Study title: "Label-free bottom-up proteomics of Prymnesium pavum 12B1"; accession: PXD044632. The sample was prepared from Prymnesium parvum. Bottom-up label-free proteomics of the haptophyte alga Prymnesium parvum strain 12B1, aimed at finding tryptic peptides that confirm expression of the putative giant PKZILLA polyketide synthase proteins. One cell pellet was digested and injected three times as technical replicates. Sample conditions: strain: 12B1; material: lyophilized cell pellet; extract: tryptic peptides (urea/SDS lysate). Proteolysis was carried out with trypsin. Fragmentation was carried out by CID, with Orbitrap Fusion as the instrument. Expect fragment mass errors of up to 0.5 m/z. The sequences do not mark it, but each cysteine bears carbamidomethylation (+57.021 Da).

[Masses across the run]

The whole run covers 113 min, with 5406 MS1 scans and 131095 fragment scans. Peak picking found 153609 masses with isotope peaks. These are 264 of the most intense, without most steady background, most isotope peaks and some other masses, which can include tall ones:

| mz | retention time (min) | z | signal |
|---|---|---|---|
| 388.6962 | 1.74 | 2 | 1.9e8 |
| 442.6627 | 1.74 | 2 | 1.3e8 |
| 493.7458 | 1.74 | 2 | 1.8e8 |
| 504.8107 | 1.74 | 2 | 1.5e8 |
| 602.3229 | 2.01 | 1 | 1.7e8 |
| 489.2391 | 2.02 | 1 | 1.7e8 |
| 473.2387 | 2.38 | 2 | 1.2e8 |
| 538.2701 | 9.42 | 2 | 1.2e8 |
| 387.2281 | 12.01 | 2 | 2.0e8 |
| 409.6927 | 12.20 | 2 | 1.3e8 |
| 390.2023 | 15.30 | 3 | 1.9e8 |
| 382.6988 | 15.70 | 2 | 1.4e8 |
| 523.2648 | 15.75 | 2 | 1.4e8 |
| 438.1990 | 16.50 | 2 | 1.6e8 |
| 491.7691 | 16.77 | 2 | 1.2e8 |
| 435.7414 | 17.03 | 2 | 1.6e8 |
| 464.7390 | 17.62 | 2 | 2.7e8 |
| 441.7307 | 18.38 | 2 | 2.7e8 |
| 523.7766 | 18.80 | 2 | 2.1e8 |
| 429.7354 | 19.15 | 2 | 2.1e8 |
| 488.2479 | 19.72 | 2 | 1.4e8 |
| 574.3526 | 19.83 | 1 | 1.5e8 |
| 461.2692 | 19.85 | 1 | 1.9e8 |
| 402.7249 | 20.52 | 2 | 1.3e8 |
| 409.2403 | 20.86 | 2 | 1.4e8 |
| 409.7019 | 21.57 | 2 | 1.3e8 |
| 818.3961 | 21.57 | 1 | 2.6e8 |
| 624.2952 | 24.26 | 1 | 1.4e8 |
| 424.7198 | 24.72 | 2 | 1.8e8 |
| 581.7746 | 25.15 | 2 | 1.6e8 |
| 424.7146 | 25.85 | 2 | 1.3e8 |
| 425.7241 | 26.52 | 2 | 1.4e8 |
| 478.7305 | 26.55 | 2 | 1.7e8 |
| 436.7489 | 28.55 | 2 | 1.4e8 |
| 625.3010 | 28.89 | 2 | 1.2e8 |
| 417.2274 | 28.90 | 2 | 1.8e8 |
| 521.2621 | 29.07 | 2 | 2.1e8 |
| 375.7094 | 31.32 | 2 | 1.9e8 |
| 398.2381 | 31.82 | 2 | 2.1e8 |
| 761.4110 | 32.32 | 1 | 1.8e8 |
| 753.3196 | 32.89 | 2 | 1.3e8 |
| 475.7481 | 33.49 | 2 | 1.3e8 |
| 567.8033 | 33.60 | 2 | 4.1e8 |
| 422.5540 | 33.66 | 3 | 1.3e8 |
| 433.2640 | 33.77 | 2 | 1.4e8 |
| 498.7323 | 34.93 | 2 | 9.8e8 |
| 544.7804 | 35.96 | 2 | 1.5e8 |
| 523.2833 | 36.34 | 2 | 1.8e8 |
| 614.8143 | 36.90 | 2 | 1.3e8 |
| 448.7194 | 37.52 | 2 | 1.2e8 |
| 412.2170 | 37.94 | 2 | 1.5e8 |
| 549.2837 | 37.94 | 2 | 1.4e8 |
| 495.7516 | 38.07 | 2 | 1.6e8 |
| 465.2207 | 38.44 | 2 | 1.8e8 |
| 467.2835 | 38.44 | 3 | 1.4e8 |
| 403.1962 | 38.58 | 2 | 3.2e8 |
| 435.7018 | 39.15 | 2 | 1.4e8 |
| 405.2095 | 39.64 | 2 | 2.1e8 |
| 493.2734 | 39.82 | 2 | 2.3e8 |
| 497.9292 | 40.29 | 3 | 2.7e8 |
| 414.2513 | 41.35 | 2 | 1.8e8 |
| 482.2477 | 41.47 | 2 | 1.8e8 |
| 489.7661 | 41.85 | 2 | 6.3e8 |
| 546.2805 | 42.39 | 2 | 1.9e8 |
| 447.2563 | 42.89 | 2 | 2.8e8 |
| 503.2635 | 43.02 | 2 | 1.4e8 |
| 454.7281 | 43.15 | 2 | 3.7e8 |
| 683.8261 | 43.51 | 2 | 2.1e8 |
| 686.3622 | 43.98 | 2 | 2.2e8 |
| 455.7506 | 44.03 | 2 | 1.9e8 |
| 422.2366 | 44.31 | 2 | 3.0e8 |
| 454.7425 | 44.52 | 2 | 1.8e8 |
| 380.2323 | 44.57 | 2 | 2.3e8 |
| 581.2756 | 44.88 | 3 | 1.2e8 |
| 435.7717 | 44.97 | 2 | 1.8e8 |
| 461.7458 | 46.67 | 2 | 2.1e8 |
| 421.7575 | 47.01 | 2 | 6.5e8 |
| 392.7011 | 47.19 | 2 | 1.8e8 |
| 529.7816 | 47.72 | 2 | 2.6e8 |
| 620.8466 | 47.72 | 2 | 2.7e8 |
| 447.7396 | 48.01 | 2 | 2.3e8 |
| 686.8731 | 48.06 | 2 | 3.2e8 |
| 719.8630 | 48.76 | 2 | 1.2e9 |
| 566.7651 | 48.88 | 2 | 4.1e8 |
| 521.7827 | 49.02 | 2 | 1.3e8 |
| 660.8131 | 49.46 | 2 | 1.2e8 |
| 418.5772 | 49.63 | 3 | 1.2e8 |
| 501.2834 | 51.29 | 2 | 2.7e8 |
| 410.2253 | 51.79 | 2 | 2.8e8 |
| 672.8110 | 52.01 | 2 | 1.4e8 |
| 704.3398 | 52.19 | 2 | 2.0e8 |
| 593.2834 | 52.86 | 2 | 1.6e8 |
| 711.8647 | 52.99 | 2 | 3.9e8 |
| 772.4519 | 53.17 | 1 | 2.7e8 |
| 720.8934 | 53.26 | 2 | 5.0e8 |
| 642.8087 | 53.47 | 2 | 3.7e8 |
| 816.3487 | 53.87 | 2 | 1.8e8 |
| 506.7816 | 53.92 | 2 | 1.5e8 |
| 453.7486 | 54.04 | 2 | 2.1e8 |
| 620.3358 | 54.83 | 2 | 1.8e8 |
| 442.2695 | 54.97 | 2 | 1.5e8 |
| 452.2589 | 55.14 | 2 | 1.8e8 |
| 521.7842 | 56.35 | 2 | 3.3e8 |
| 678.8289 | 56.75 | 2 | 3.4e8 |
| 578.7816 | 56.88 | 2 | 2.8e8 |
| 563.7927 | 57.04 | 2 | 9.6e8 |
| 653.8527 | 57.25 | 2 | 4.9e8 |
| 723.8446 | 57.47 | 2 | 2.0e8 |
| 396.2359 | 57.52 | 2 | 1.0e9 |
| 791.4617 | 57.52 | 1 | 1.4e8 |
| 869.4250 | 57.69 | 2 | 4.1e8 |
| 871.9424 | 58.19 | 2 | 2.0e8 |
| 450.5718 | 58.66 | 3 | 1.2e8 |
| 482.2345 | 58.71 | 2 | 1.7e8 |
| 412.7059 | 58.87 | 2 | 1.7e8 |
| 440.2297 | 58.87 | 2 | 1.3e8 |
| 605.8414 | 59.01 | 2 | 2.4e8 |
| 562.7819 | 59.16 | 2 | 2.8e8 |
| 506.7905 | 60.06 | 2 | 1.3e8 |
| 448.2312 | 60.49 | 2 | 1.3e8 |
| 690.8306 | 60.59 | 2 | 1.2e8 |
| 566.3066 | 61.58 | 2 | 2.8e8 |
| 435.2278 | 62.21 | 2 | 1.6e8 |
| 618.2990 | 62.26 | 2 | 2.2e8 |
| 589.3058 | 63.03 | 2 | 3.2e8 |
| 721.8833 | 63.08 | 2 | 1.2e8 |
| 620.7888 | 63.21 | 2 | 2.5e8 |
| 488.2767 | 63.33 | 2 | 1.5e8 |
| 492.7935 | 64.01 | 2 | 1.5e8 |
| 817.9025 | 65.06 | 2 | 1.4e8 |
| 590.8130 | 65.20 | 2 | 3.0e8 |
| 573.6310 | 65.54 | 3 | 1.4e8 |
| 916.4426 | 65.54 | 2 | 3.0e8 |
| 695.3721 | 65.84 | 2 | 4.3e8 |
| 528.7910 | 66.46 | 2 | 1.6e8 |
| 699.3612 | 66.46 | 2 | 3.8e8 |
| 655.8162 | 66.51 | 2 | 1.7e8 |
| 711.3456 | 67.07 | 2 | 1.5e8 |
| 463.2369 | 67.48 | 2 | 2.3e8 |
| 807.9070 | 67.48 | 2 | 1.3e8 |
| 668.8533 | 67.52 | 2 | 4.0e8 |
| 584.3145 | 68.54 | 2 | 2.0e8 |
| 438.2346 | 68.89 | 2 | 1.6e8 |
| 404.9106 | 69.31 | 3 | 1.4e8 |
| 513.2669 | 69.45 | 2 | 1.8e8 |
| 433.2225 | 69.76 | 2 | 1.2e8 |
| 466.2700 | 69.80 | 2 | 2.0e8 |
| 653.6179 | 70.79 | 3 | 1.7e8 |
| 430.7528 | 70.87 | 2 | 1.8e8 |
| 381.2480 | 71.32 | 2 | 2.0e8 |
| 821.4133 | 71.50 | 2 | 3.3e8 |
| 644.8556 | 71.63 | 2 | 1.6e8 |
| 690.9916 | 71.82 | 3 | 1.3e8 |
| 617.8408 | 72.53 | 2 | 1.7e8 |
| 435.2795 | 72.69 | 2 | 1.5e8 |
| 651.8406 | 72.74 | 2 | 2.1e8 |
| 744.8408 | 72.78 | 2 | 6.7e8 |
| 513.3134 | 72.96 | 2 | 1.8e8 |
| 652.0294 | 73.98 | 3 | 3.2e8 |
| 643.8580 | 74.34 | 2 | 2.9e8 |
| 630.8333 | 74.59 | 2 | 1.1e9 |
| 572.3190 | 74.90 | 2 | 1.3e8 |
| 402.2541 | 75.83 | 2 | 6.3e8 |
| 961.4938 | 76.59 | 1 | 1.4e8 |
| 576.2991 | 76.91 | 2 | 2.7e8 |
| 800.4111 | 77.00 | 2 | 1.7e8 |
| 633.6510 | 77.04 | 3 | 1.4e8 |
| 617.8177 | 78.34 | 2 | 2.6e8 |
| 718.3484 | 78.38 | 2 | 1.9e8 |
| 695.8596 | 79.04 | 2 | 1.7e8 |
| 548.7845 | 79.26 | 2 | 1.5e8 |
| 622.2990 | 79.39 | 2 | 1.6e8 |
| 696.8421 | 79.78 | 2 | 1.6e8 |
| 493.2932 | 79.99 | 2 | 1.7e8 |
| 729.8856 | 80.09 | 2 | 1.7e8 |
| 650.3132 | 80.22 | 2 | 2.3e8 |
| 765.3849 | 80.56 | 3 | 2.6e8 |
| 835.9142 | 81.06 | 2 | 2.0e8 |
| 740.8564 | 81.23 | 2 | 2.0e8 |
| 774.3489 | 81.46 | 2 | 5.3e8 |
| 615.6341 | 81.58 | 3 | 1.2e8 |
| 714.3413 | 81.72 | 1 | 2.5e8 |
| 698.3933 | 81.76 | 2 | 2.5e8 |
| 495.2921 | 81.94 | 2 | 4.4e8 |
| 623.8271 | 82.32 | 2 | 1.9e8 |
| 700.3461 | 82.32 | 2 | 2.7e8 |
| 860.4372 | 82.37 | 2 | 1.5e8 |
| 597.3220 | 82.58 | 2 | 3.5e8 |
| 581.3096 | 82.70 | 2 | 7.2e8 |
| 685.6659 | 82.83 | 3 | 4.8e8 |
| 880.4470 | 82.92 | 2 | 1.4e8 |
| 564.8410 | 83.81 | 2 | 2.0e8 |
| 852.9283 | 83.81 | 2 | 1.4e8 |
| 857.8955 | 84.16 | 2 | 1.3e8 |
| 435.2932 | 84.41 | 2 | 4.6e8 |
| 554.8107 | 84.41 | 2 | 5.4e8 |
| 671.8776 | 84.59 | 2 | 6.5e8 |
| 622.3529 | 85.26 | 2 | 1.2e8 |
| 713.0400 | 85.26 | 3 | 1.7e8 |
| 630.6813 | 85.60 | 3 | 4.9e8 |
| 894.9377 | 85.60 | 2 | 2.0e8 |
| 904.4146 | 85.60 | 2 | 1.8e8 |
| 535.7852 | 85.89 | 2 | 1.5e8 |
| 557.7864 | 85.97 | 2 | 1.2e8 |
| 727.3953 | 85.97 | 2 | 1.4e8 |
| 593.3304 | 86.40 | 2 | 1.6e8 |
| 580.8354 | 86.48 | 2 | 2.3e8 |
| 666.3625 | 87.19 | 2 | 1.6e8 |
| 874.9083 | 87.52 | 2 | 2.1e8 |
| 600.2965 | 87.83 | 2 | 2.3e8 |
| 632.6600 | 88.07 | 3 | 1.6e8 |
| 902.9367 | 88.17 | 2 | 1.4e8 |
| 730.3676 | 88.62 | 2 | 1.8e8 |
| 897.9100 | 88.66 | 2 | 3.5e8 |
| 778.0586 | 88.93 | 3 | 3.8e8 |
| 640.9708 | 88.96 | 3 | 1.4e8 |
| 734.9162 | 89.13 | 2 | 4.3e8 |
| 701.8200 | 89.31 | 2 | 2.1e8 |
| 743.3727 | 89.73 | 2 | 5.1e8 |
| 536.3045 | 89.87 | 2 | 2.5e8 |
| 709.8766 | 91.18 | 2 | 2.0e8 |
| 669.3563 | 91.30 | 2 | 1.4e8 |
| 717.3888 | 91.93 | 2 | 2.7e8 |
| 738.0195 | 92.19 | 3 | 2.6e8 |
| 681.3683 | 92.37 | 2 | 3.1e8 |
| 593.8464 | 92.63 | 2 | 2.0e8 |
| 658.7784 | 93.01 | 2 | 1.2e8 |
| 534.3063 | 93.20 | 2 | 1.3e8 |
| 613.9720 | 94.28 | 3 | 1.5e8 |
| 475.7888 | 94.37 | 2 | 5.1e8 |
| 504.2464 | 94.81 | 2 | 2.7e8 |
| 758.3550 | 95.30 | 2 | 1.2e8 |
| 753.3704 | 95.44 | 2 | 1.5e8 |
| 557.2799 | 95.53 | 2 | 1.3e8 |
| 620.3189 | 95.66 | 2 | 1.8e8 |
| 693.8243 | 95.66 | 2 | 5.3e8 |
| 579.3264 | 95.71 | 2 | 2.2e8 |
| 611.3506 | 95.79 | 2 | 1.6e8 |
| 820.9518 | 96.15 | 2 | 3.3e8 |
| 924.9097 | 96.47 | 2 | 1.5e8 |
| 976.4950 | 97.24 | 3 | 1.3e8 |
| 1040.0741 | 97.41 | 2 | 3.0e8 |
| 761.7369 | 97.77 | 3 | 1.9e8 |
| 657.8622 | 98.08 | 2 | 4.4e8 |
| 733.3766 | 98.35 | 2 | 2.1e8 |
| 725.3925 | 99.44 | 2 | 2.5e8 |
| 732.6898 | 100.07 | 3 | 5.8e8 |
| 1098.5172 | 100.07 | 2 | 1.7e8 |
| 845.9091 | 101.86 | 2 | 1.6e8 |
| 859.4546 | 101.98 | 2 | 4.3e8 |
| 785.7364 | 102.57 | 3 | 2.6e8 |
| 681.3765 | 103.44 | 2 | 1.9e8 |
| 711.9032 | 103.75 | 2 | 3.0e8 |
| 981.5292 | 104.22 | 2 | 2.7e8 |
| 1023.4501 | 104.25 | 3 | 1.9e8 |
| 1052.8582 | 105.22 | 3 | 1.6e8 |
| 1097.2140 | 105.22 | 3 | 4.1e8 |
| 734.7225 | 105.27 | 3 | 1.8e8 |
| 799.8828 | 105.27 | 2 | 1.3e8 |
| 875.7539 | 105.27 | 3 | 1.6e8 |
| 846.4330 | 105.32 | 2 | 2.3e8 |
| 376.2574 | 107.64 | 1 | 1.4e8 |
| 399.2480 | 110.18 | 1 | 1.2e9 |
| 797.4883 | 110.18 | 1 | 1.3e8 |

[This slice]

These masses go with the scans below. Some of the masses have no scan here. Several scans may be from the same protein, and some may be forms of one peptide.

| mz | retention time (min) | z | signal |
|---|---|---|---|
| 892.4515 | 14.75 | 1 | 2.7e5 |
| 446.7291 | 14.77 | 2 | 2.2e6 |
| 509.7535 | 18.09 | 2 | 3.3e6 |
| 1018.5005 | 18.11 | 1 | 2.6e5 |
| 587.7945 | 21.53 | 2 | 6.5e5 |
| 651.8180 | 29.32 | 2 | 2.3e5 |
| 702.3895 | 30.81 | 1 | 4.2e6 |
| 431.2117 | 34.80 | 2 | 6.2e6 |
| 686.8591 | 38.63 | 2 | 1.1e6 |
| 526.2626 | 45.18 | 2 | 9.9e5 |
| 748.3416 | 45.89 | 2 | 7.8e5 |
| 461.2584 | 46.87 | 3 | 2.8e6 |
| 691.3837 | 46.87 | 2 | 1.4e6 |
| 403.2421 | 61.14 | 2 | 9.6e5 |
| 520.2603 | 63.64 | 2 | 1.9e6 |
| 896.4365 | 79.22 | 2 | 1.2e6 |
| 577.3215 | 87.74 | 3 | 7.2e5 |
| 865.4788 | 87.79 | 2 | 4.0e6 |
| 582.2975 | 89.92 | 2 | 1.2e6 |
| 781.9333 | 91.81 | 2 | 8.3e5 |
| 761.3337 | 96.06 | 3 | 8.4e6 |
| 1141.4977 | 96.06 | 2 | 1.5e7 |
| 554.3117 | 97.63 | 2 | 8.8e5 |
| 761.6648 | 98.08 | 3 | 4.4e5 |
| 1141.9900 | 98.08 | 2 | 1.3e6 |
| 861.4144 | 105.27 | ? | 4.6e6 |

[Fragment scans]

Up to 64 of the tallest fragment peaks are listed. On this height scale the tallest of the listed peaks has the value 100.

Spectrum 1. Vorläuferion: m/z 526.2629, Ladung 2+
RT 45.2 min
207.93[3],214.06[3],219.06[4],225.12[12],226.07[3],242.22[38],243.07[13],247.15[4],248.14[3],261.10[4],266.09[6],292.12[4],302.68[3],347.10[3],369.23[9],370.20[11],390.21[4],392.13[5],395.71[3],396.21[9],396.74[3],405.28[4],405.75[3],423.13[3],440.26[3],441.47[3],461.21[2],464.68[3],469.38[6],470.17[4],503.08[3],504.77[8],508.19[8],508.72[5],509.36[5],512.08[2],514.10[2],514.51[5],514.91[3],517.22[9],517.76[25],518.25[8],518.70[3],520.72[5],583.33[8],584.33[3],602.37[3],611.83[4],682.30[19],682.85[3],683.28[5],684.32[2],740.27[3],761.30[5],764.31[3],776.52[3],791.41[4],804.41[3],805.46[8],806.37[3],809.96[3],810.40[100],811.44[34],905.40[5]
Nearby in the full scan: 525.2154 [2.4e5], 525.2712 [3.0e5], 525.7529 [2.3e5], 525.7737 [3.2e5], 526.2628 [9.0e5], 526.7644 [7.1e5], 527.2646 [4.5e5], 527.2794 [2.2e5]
Peak labels:
810.40 y6
242.22 b2
811.44 y6 iso1
682.30 y5
225.12 b2-NH3
370.20 b3
517.22 parent-H2O++
583.33 y4
469.38 b4
905.40 b7
776.52 b6
584.33 y4 iso1
Proposed sequence: IQQVCFEK
Certainty: secure

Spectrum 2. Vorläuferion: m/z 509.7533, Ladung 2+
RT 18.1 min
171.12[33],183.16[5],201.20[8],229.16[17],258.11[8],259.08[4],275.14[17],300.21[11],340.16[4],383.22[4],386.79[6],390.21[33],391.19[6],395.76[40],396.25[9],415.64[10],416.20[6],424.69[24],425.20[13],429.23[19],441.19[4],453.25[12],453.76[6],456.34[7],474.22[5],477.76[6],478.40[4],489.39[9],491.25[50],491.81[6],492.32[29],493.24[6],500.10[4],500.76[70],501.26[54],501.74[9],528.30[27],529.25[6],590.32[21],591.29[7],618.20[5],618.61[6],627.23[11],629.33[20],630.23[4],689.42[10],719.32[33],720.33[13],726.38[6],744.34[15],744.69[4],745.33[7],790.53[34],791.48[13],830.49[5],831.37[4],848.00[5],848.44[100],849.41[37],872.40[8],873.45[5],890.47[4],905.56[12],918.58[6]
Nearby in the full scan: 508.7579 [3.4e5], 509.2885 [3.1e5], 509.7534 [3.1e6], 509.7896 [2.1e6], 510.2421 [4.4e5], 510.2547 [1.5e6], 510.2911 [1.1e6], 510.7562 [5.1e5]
Peak labels:
848.44 y7
500.76 parent-H2O++
491.25 y4
849.41 y7 iso1
719.32 y6
171.12 b2
390.21 y3
528.30 b5
424.69 y7++
590.32 y5
629.33 b6
429.23 b4
275.14 y2
744.34 b7
720.33 y6 iso1
300.21 b3
258.11 y2-NH3
872.40 b8
591.29 y5 iso1
391.19 y3 iso1
529.25 b5 iso1
726.38 b7-H2O
830.49 y7-H2O
873.45 b8 iso1
630.23 b6 iso1
Proposed sequence: AVEEVTDQK
Certainty: secure

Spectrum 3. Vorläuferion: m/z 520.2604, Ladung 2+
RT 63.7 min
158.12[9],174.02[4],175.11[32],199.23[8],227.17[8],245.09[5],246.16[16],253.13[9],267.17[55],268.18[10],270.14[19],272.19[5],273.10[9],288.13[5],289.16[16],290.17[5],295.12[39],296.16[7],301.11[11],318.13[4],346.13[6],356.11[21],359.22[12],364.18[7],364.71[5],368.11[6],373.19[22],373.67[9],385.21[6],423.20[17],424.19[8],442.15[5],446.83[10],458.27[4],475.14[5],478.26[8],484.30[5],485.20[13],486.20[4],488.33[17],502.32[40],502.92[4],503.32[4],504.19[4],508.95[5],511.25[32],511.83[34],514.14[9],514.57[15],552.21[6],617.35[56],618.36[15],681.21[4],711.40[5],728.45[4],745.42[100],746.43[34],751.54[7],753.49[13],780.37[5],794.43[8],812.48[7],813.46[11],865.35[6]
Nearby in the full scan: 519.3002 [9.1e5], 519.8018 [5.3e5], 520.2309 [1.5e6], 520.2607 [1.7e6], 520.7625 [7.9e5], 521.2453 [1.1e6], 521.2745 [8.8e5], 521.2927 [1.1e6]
Peak labels:
745.42 y6
617.35 y5
267.17 a2
295.12 b2
746.43 y6 iso1
511.25 parent-H2O++
175.11 y1
373.19 y6++
423.20 b3
488.33 y4
246.16 y2
618.36 y5 iso1
359.22 y3
446.83 y7++
158.12 y1-NH3
794.43 b6
552.21 b4
865.35 b7
681.21 b5
728.45 y6-NH3
Proposed sequence: FFQEELAR
Certainty: secure

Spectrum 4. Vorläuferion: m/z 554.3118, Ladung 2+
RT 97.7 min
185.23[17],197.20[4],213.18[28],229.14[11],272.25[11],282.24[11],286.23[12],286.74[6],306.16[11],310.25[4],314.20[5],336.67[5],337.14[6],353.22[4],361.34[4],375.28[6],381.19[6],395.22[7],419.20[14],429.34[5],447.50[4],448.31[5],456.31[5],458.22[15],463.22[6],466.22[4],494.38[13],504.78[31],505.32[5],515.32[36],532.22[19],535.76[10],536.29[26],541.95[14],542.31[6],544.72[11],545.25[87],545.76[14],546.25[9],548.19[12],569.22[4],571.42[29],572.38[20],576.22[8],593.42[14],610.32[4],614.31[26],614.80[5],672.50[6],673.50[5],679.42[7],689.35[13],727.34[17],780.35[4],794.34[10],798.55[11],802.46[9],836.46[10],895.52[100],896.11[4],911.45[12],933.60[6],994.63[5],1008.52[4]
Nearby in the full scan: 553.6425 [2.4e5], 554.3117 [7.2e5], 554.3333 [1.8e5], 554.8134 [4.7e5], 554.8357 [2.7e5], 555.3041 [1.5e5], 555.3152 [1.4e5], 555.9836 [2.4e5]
Peak labels:
895.52 y7
545.25 parent-H2O++
515.32 y4-NH3
213.18 b2
532.22 y4
185.23 a2
419.20 y3
689.35 b6
286.23 a3
306.16 y2
794.34 y6
802.46 b7
576.22 b5
679.42 y5
933.60 b8
429.34 b4
448.31 y7++
994.63 y8
314.20 b3
Proposed sequence: IVTDFILMR
Certainty: secure

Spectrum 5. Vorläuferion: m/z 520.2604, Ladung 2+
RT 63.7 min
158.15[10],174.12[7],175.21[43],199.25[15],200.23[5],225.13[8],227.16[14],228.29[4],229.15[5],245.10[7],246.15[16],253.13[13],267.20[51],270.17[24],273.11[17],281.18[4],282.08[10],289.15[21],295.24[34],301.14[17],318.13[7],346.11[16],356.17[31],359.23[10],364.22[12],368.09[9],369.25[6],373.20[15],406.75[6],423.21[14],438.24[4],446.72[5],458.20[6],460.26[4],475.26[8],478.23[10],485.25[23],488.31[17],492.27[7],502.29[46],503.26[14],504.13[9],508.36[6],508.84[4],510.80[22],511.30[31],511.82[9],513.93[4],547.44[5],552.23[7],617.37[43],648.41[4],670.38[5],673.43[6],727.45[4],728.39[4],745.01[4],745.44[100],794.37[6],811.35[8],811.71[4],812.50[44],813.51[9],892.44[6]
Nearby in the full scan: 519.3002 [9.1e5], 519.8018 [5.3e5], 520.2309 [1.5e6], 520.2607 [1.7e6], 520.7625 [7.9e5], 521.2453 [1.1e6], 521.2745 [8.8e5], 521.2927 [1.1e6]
The same precursor as scan 3 and at about the same time. The peaks in common include that scan's y1, y2, y3, y4, y5, y6, y6++ and y7++.
Peak labels:
745.44 y6
267.20 a2
617.37 y5
175.21 y1
295.24 b2
511.30 parent-H2O++
488.31 y4
246.15 y2
373.20 y6++
423.21 b3
158.15 y1-NH3
359.23 y3
552.23 b4
892.44 y7
794.37 b6
446.72 y7++
229.15 y2-NH3
728.39 y6-NH3
727.45 y6-H2O
Proposed sequence: FFQEELAR
Certainty: secure

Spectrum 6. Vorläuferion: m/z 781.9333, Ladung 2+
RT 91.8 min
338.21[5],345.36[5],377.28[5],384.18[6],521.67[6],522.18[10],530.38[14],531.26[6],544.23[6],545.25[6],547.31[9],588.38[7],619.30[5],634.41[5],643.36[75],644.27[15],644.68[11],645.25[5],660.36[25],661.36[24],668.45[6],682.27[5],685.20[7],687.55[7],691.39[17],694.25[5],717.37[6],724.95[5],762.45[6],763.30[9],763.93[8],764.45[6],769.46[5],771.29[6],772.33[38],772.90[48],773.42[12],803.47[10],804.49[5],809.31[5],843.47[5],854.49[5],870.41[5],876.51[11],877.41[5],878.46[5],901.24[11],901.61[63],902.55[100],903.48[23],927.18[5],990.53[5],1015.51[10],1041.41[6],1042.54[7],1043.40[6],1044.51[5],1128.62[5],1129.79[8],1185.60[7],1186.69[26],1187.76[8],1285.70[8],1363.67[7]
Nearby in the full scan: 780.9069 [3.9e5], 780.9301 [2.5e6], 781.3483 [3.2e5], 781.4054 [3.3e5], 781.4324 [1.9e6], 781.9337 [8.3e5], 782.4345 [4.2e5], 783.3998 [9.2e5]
Peak labels:
643.36 b6-H2O or y13++
901.61 y9
772.90 parent-H2O++
1186.69 y12
661.36 b6
691.39 y7
530.38 y5-NH3 or b5-H2O
1015.51 b10
547.31 y5
1285.70 y13
1187.76 y12 iso1
1185.60 b12
377.28 y3
634.41 y6
854.49 b8-NH3
843.47 a8
724.95 y14++
Proposed sequence: LYVGN(deam)LPIGSGLTEK isolated at M+1
Certainty: uncertain
Runners-up: LYVGNLPIGSGLTEK isolated at M+2, outside chance

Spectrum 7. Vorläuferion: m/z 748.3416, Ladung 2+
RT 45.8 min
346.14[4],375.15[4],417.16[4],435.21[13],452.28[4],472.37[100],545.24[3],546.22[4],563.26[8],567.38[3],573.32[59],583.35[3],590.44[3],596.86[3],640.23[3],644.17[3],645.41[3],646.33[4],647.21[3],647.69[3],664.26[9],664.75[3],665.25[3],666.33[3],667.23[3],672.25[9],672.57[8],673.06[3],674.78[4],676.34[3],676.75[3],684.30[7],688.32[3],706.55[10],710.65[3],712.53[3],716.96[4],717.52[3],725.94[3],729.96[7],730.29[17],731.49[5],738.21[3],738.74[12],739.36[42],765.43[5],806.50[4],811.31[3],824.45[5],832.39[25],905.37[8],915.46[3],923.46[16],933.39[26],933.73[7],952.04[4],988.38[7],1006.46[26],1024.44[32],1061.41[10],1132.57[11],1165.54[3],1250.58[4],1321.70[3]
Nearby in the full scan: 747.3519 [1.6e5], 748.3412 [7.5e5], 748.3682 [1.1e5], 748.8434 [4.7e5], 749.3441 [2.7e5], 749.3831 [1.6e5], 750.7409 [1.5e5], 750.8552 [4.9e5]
Peak labels:
472.37 y4
573.32 y5
739.36 parent-H2O++
1024.44 b9
933.39 y8
1006.46 b9-H2O
832.39 y7
923.46 b8
435.21 b4
1132.57 y10
1061.41 y9
672.25 y6
664.26 b6
563.26 b5
905.37 b8-H2O
824.45 b7
375.15 y3
346.14 b3-H2O
546.22 b5-NH3
1250.58 b11
417.16 b4-H2O
646.33 b6-H2O
1321.70 b12
915.46 y8-H2O
545.24 b5-H2O
Proposed sequence: FSEAQTCVTPEAR
Certainty: secure

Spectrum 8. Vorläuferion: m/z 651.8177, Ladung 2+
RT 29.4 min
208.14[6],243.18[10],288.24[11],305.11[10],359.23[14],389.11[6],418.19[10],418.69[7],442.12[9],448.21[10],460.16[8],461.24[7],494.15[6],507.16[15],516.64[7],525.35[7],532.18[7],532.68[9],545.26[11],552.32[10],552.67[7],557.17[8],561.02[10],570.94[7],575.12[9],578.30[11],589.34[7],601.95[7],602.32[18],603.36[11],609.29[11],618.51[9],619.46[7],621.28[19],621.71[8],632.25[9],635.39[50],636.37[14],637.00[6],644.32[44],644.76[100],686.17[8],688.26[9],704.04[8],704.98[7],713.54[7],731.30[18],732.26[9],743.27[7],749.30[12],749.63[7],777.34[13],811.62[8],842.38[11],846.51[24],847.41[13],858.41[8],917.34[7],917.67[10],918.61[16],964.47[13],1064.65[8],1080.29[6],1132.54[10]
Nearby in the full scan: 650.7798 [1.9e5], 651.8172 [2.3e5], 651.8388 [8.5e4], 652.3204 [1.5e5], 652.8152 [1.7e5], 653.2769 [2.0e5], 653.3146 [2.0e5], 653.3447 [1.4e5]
Peak labels: no ion series assigned
Proposed sequence: not identified

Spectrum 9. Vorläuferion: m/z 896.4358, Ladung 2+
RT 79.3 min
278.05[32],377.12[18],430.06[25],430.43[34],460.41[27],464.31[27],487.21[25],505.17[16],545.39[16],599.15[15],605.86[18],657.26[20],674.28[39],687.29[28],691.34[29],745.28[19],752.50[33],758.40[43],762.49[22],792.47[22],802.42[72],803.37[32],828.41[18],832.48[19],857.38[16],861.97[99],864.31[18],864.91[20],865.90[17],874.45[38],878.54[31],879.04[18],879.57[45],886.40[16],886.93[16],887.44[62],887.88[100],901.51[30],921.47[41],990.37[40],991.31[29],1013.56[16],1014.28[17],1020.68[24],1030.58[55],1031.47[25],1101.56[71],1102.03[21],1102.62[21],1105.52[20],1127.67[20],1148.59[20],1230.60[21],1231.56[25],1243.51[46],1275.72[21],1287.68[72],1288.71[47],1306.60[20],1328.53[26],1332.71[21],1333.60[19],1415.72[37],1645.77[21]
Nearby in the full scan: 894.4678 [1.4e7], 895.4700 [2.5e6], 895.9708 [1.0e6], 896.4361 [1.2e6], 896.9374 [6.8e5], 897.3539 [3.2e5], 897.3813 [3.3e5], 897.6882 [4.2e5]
Peak labels:
887.88 parent-H2O++
802.42 y7
1287.68 y12
1101.56 y10
1030.58 y9
1288.71 y12 iso1
990.37 b9
674.28 b6-NH3
1415.72 y13
803.37 y7 iso1
278.05 b2
901.51 y8
691.34 b6
991.31 b9 iso1
687.29 y6
460.41 y4
487.21 b4-H2O
1031.47 y9 iso1
1332.71 b12
1230.60 y11
1645.77 b15
1105.52 b10
745.28 b7-NH3
1333.60 b12 iso1
377.12 b3
1013.56 y9-NH3
505.17 b4
Proposed sequence: YNVQGEAEVDNLEIAK
Certainty: secure

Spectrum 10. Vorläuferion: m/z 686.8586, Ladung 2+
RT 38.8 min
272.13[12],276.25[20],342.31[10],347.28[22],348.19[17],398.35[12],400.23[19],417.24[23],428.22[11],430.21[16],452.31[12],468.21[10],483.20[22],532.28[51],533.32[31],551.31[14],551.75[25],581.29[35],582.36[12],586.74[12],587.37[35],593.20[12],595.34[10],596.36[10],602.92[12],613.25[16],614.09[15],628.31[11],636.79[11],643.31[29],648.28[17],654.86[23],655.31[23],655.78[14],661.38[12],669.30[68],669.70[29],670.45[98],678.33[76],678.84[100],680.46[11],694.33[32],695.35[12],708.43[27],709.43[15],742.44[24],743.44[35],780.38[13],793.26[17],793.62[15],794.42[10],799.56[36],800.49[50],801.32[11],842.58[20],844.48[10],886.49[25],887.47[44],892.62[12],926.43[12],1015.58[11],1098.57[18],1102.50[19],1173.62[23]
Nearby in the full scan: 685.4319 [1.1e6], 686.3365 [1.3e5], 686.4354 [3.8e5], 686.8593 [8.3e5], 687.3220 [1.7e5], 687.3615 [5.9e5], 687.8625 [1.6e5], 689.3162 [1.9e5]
Peak labels:
678.84 parent-NH3++
678.33 parent-H2O++
532.28 y5
799.56 y8
886.49 y9
742.44 y7
347.28 y3
276.25 y2
400.23 y8++
613.25 b7-H2O
551.31 y11++
272.13 b3
Proposed sequence: TVASQSGPLGQATR
Certainty: secure

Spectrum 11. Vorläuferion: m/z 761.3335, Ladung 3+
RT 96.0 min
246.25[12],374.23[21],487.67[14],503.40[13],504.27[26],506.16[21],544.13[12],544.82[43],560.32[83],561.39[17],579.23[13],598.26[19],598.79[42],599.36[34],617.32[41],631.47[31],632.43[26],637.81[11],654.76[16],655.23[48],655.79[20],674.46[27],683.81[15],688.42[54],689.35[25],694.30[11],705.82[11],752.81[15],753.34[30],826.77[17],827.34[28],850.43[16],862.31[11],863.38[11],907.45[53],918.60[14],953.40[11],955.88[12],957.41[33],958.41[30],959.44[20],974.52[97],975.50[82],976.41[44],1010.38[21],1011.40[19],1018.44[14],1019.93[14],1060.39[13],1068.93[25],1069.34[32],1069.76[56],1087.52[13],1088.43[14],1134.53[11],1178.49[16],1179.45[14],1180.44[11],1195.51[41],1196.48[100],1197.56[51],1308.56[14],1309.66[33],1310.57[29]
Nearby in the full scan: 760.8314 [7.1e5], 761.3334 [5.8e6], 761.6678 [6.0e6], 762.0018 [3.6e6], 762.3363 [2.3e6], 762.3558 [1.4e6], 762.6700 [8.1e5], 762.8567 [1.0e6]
Peak labels:
974.52 y10
560.32 y5
688.42 y7
655.23 b12++
1195.51 b11
631.47 y6
674.46 b13-H2O++
689.35 y7 iso1
374.23 y3
598.26 b11++
561.39 y5 iso1
1308.56 b12
1087.52 y11
503.40 y4
579.23 b6
246.25 y2
694.30 b7
Proposed sequence: GPFGGYDEEGWLGDNGAGEQVK
Certainty: probable

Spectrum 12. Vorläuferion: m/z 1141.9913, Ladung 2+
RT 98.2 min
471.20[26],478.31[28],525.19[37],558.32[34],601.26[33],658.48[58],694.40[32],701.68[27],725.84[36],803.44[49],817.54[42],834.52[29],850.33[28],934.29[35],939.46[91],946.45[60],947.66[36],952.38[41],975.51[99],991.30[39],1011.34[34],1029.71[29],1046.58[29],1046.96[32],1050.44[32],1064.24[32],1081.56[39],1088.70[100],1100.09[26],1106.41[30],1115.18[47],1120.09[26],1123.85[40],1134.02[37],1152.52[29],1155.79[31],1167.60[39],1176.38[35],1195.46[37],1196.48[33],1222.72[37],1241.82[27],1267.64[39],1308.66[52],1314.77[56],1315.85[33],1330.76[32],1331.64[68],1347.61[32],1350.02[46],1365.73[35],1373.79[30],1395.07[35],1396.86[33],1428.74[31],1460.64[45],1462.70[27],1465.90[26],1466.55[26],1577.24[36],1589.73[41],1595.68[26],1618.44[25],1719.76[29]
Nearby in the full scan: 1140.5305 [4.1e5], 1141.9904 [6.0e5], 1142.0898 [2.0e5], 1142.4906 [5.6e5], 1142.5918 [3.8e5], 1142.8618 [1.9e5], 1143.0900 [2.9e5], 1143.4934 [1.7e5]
Compared with scan 11, the neutral mass is about 0.99 Da heavier. Recurring here: that scan's b7, b11 and b12.
Peak labels:
1088.70 y11
975.51 y10
1331.64 y13
1308.66 b12
803.44 y8
1460.64 y14
1589.73 y15
952.38 b9
1195.46 b11
1365.73 b13
934.29 b9-H2O or y17++
1196.48 b11 iso1
1347.61 b13-H2O
694.40 b7
1462.70 b14-H2O
1595.68 b15
Proposed sequence: GPFGGYDEEGWLGDN(deam)GAGEQVK
Certainty: probable

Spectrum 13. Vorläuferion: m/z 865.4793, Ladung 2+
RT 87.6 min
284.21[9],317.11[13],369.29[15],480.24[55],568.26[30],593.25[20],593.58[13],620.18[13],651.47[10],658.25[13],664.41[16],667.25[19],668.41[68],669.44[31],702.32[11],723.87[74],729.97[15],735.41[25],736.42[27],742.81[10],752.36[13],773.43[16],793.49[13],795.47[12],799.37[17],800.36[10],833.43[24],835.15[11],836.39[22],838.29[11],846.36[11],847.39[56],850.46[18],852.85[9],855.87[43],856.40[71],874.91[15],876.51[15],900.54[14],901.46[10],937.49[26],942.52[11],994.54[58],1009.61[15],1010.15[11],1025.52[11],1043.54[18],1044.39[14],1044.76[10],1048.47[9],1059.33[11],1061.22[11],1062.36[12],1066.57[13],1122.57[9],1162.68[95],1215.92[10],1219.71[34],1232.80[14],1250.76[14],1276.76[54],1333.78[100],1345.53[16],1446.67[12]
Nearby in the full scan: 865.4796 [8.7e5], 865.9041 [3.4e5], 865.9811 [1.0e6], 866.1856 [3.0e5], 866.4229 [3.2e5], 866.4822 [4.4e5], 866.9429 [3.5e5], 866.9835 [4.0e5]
Peak labels:
1333.78 y15
1162.68 y12
723.87 y16++
856.40 parent-H2O++
994.54 y10
480.24 y4
1276.76 y14
1219.71 y13
568.26 b7
736.42 b9
937.49 y9
735.41 y7
836.39 y8
593.25 y5
667.25 y15++
773.43 y17++
664.41 y6
876.51 b11-H2O
369.29 a4
1250.76 b15
1232.80 b15-H2O
317.11 y3
793.49 b10
1066.57 b13
1446.67 y16
1048.47 b13-H2O or y11-NH3
284.21 b3
Proposed sequence: LAVLGGGPAGTTAAIYAAR
Certainty: secure

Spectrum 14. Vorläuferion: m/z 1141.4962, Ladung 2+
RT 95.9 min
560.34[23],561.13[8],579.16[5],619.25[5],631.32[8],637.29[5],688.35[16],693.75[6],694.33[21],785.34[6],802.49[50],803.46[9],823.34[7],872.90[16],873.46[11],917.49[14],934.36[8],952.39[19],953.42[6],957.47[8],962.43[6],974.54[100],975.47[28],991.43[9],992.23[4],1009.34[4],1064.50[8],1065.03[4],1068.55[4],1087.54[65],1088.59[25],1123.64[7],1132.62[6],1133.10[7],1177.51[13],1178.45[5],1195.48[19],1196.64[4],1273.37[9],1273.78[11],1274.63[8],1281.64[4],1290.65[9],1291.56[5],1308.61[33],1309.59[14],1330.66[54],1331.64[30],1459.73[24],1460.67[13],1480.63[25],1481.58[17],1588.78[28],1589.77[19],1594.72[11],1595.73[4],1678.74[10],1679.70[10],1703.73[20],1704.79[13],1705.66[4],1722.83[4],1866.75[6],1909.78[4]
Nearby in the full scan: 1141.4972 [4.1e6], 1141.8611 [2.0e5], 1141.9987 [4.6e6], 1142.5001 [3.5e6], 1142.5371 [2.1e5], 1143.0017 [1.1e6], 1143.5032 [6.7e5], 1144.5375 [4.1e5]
Same neutral mass as scan 11, in a different charge state and at about the same time. Shared peaks include scan 11's b7, b11, b12, y5, y6, y7, y10 and y11.
Peak labels:
974.54 y10
1087.54 y11
1330.66 y13
802.49 y8
1308.61 b12
1331.64 y13 iso1
1588.78 y15
975.47 y10 iso1
1088.59 y11 iso1
1480.63 b14
1459.73 y14
560.34 y5
694.33 b7
1703.73 y16
1589.77 y15 iso1
952.39 b9
1195.48 b11
1481.58 b14 iso1
688.35 y7
1309.59 b12 iso1
917.49 y9
1177.51 b11-H2O
1460.67 y14 iso1
1704.79 y16 iso1
1273.78 y12
1594.72 b15
803.46 y8 iso1
991.43 b10-H2O
1290.65 b12-H2O
1274.63 y12 iso1
934.36 b9-H2O
957.47 y10-NH3
631.32 y6
1064.50 y20++
823.34 b8
1132.62 parent-H2O++
953.42 b9 iso1
785.34 y8-NH3
962.43 y18++
1866.75 y17
1291.56 b12-H2O iso1
637.29 y12++
1178.45 b11-H2O iso1
579.16 b6
1595.73 b15 iso1
1196.64 b11 iso1
1009.34 b10
1722.83 b17
Proposed sequence: GPFGGYDEEGWLGDNGAGEQVK
Certainty: secure

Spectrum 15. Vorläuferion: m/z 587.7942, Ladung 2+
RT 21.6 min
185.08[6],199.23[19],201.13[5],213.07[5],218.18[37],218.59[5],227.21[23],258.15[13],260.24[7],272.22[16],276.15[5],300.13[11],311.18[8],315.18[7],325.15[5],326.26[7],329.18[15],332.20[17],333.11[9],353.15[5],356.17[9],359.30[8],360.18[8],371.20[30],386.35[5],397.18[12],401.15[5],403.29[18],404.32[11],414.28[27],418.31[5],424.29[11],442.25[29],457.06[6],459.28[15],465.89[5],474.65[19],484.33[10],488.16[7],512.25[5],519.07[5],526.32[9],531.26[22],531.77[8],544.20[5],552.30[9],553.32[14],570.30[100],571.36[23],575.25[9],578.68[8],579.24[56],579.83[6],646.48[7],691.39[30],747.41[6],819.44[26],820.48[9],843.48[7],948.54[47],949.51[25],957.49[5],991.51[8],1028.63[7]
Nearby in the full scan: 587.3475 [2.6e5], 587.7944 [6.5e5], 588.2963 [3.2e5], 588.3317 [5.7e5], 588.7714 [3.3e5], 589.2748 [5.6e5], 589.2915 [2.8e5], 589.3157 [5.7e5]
Peak labels:
579.24 parent-H2O++
948.54 y8
218.18 y2
691.39 y6
819.44 y7
949.51 y8 iso1
227.21 b2
531.26 y5 or y9++
199.23 a2
403.29 y4
332.20 y3
484.33 b4
820.48 y7 iso1
356.17 b3
315.18 y3-NH3
1028.63 b9
843.48 b7
957.49 b8
201.13 y2-NH3
Proposed sequence: ILEQCQANAK
Certainty: secure

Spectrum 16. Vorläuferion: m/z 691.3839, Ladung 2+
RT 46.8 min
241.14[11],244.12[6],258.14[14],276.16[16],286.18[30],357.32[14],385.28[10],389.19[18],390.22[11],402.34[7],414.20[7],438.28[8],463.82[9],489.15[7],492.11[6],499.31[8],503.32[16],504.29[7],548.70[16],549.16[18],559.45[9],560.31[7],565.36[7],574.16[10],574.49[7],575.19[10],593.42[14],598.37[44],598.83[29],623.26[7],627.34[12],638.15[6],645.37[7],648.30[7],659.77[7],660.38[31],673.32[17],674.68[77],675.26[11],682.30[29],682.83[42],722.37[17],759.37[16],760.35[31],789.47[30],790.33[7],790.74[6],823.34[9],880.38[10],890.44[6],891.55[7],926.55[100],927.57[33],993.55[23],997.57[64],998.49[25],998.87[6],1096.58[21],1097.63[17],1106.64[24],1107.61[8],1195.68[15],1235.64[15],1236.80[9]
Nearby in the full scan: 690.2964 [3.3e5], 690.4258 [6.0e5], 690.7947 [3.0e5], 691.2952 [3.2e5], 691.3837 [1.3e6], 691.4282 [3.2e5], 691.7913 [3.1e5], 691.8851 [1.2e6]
Peak labels:
926.55 y8
997.57 y9
598.37 y11++
682.83 parent-H2O++
927.57 y8 iso1
660.38 y6
789.47 y7
286.18 b3
998.49 y9 iso1
1106.64 b11
993.55 b10
1096.58 y10
389.19 y3
1097.63 y10 iso1
722.37 b7
276.16 y2
1235.64 b12
1195.68 y11
357.32 a4
258.14 a3 or y2-H2O
593.42 b6
880.38 b9
385.28 b4
823.34 b8
463.82 y8++
1236.80 b12 iso1
559.45 y5
499.31 y9++
1107.61 b11 iso1
438.28 b5-H2O
565.36 a6
790.33 y7 iso1
Proposed sequence: SVVVAHETGLIEK
Certainty: secure

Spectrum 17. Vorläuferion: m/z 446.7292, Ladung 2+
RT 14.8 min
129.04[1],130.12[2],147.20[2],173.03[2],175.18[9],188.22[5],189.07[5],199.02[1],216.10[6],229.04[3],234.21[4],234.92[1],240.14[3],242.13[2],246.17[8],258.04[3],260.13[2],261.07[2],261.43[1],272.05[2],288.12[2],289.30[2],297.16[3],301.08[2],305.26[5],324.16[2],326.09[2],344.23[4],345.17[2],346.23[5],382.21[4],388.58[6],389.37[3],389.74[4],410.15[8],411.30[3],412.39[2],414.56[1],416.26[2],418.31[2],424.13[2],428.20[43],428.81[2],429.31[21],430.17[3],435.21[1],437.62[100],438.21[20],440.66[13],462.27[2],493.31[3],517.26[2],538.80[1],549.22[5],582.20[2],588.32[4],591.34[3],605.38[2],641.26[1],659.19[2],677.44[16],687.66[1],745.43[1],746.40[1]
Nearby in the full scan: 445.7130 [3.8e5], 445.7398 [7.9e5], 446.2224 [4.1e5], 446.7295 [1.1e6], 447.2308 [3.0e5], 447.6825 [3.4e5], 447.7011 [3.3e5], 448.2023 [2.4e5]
Peak labels:
437.62 parent-H2O++
677.44 y6
305.26 y3
188.22 a2
344.23 b3
234.21 y2
588.32 b5
288.12 y3-NH3
Proposed sequence: NTQMIASK
Certainty: secure

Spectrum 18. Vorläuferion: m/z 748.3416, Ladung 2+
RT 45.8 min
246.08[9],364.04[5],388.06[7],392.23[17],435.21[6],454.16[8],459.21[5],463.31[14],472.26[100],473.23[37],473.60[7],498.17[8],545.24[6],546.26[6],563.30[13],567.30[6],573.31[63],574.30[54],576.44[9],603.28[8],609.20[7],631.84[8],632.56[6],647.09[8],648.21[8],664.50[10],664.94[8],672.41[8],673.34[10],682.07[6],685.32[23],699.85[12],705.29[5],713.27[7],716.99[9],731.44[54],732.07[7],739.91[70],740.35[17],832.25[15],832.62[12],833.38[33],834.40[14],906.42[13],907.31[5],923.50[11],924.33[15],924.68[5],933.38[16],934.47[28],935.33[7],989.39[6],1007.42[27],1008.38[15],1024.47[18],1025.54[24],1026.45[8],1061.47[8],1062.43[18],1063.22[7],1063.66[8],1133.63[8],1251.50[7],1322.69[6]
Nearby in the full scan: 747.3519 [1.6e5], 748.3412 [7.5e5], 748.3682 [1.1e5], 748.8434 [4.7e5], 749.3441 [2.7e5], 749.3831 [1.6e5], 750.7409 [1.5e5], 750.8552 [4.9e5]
Same precursor as scan 7 and at about the same time. Recurring here: scan 7's b5, b8, b9, y4, y5, y6, y8 and y9.
Peak labels:
472.26 y4
573.31 y5
473.23 y4 iso1
1007.42 b9-NH3
1024.47 b9
933.38 y8
1008.38 b9-NH3 iso1
563.30 b5
906.42 b8-NH3
923.50 b8
246.08 y2
1061.47 y9
672.41 y6
454.16 y4-H2O
545.24 b5-H2O
435.21 b4
907.31 b8-NH3 iso1
364.04 b3
Proposed sequence: FSEAQTCVTPEAR
Certainty: secure

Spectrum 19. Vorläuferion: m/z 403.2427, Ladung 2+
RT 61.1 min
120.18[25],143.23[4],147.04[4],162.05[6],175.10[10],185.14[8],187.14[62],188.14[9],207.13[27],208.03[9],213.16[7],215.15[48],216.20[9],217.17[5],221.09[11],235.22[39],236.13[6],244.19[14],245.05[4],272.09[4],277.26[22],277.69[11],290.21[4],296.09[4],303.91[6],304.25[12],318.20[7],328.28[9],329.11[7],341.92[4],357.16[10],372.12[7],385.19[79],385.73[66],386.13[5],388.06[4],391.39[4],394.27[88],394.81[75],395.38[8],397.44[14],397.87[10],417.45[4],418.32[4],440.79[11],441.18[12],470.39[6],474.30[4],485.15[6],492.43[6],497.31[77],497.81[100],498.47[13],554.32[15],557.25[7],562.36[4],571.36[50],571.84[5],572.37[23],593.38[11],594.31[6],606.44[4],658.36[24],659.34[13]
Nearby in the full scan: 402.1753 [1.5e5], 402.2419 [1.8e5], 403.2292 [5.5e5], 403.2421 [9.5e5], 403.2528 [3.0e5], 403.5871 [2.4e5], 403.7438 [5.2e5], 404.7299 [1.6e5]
Peak labels:
394.27 parent-H2O++
571.36 y5
235.22 b2
207.13 a2
658.36 y6
554.32 y5-NH3
244.19 y2
357.16 y3
318.20 b3-H2O
470.39 y4
562.36 b5
147.04 y1
Proposed sequence: FSTLLPK
Certainty: secure

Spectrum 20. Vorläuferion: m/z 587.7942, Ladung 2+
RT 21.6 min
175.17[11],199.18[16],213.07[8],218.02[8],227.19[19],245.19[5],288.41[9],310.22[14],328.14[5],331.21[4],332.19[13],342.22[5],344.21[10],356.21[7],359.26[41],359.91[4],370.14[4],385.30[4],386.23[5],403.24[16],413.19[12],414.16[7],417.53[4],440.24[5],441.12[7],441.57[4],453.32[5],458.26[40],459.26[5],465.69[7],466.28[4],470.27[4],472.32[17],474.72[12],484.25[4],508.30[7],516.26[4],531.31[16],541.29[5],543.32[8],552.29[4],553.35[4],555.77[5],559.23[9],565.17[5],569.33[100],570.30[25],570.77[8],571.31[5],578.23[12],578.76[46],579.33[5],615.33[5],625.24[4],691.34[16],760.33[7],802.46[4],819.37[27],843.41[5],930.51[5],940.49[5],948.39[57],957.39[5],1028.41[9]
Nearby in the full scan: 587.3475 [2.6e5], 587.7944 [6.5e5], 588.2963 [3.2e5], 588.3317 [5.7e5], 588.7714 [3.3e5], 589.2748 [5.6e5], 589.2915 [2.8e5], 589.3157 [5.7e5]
The same precursor as scan 15 and at about the same time. Recurring here: that scan's b8, b9, y2, y3, y4, y6, y7 and y8.
Peak labels:
948.39 y8
578.76 parent-H2O++
819.37 y7
227.19 b2
531.31 y5
691.34 y6
199.18 a2
403.24 y4
332.19 y3
474.72 y8++
1028.41 b9
218.02 y2
356.21 b3
328.14 a3
940.49 b8-NH3
957.39 b8
386.23 y4-NH3
843.41 b7
385.30 y4-H2O
466.28 b4-H2O
484.25 b4
Proposed sequence: ILEQCQANAK
Certainty: secure

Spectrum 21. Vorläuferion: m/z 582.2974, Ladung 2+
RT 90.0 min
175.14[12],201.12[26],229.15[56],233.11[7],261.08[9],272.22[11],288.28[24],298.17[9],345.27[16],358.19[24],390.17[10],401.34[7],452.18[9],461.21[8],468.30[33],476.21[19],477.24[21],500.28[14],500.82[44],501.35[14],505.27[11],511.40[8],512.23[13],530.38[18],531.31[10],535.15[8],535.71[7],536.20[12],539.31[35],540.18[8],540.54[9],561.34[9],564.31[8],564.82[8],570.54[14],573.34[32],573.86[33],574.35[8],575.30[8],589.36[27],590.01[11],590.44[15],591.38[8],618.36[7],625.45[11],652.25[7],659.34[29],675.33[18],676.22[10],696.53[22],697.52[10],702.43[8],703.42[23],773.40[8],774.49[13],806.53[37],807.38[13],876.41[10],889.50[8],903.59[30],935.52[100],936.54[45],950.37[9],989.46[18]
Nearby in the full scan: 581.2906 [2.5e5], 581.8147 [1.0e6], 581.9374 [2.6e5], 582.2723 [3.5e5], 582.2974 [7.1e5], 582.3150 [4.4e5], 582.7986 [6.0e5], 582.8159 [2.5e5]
Peak labels:
935.52 y7
229.15 b2
936.54 y7 iso1
806.53 y6
468.30 y7++
573.34 parent-H2O++
659.34 y5
201.12 a2
288.28 y2
358.19 b3
477.24 a4
989.46 b8
530.38 y4
807.38 y6 iso1
175.14 y1
505.27 b4
876.41 b7
401.34 y3
Proposed sequence: VEEFEELLR
Certainty: secure

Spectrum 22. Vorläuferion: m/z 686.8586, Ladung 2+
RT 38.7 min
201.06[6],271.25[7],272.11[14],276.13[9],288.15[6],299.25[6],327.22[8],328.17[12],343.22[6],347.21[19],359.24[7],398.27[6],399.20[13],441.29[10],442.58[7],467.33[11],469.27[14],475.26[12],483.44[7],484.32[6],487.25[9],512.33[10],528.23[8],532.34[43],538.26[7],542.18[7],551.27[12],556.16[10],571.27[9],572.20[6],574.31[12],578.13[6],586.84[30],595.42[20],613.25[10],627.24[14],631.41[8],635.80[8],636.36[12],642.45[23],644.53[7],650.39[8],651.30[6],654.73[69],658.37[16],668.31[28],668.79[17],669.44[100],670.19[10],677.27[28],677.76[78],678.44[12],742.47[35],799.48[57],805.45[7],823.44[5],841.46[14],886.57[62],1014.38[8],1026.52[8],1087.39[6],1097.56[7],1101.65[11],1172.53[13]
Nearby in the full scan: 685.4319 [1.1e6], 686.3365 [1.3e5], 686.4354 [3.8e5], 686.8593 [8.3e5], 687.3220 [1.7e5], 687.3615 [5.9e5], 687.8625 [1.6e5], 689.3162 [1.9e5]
The same precursor as scan 10 and at about the same time. Shared peaks include scan 10's b3, y2, y3, y5, y7, y8, y9 and y11++.
Peak labels:
677.76 parent-H2O++
886.57 y9
799.48 y8
532.34 y5
742.47 y7
586.84 y12++
347.21 y3
272.11 b3
841.46 b9
469.27 b5-H2O
1172.53 y12
551.27 y11++
636.36 y13++
574.31 b6
475.26 y4
1101.65 y11
613.25 b7-H2O
276.13 y2
487.25 b5
1026.52 b11
631.41 b7
1097.56 b12
359.24 b4
201.06 b2
823.44 b9-H2O
Proposed sequence: TVASQSGPLGQATR
Certainty: secure

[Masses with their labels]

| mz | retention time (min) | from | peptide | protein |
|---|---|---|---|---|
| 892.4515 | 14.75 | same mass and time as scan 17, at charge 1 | NTQMIASK | Thioredoxin domain-containing protein (A0AB34JXH3) |
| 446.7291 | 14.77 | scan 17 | NTQMIASK | Thioredoxin domain-containing protein (A0AB34JXH3) |
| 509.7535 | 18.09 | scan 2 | AVEEVTDQK | Thioredoxin domain-containing protein (A0AB34JXH3) |
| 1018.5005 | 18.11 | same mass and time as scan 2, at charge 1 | AVEEVTDQK | Thioredoxin domain-containing protein (A0AB34JXH3) |
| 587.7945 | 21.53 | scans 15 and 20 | ILEQCQANAK | NAD(P)-binding domain-containing protein (A0AB34J5E6) |
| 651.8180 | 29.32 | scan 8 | unknown | - |
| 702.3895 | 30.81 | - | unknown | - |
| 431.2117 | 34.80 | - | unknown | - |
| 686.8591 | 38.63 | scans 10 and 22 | TVASQSGPLGQATR | RRM domain-containing protein (A0AB34K9T2) |
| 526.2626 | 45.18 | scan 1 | IQQVCFEK | NAD(P)-binding domain-containing protein (A0AB34J5E6) |
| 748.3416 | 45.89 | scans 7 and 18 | FSEAQTCVTPEAR | Protein kinase domain-containing protein (A0AB34JS11) |
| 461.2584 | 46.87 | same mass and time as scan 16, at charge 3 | SVVVAHETGLIEK | mannose-1-phosphate guanylyltransferase (A0AB34JHQ4) |
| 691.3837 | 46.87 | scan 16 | SVVVAHETGLIEK | mannose-1-phosphate guanylyltransferase (A0AB34JHQ4) |
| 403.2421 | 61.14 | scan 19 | FSTLLPK | NAD(P)-binding domain-containing protein (A0AB34J5E6) |
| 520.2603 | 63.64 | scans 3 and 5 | FFQEELAR | NAD(P)-binding domain-containing protein (A0AB34J5E6) |
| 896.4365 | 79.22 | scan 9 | YNVQGEAEVDNLEIAK | NAD(P)-binding domain-containing protein (A0AB34J5E6) |
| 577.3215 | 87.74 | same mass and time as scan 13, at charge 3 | LAVLGGGPAGTTAAIYAAR | Thioredoxin domain-containing protein (A0AB34JXH3) |
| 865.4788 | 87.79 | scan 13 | LAVLGGGPAGTTAAIYAAR | Thioredoxin domain-containing protein (A0AB34JXH3) |
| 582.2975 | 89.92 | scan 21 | VEEFEELLR | NAD(P)-binding domain-containing protein (A0AB34J5E6) |
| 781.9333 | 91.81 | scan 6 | LYVGN(deam)LPIGSGLTEK isolated at M+1 (uncertain) | RRM domain-containing protein (A0AB34K9T2) |
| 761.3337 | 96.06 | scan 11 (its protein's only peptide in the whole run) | GPFGGYDEEGWLGDNGAGEQVK | Chlorophyll a-b binding protein, chloroplastic (A0AB34IKD1) (rests on one peptide) |
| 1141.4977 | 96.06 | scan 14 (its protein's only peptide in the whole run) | GPFGGYDEEGWLGDNGAGEQVK | Chlorophyll a-b binding protein, chloroplastic (A0AB34IKD1) (rests on one peptide) |
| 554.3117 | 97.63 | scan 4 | IVTDFILMR | Protein kinase domain-containing protein (A0AB34JS11) |
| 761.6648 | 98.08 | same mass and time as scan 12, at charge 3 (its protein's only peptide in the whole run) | GPFGGYDEEGWLGDN(deam)GAGEQVK | Chlorophyll a-b binding protein, chloroplastic (A0AB34IKD1) (rests on one peptide) |
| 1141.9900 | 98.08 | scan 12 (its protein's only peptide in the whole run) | GPFGGYDEEGWLGDN(deam)GAGEQVK | Chlorophyll a-b binding protein, chloroplastic (A0AB34IKD1) (rests on one peptide) |
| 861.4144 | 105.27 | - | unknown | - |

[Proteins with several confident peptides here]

- Scans 1, 3, 5, 9, 15, 19, 20 and 21: 6 peptides of NAD(P)-binding domain-containing protein (AB1Y20_003706, A0AB34J5E6). These scans cover residues 57-65, 174-181, 293-310, 370-376 and 674-689 of its 790 residues.
- Scans 2, 13 and 17: 3 peptides of Thioredoxin domain-containing protein (AB1Y20_015112, A0AB34JXH3). These scans cover residues 43-51, 138-145 and 269-287 of its 632 residues.
- Scans 4, 7 and 18: 2 peptides of Protein kinase domain-containing protein (AB1Y20_018454, A0AB34JS11). These scans cover residues 202-210 and 390-402 of its 521 residues.
- Scans 6, 10 and 22: 2 peptides of RRM domain-containing protein (AB1Y20_000687, A0AB34K9T2). These scans cover residues 237-250 and 255-269 of its 505 residues.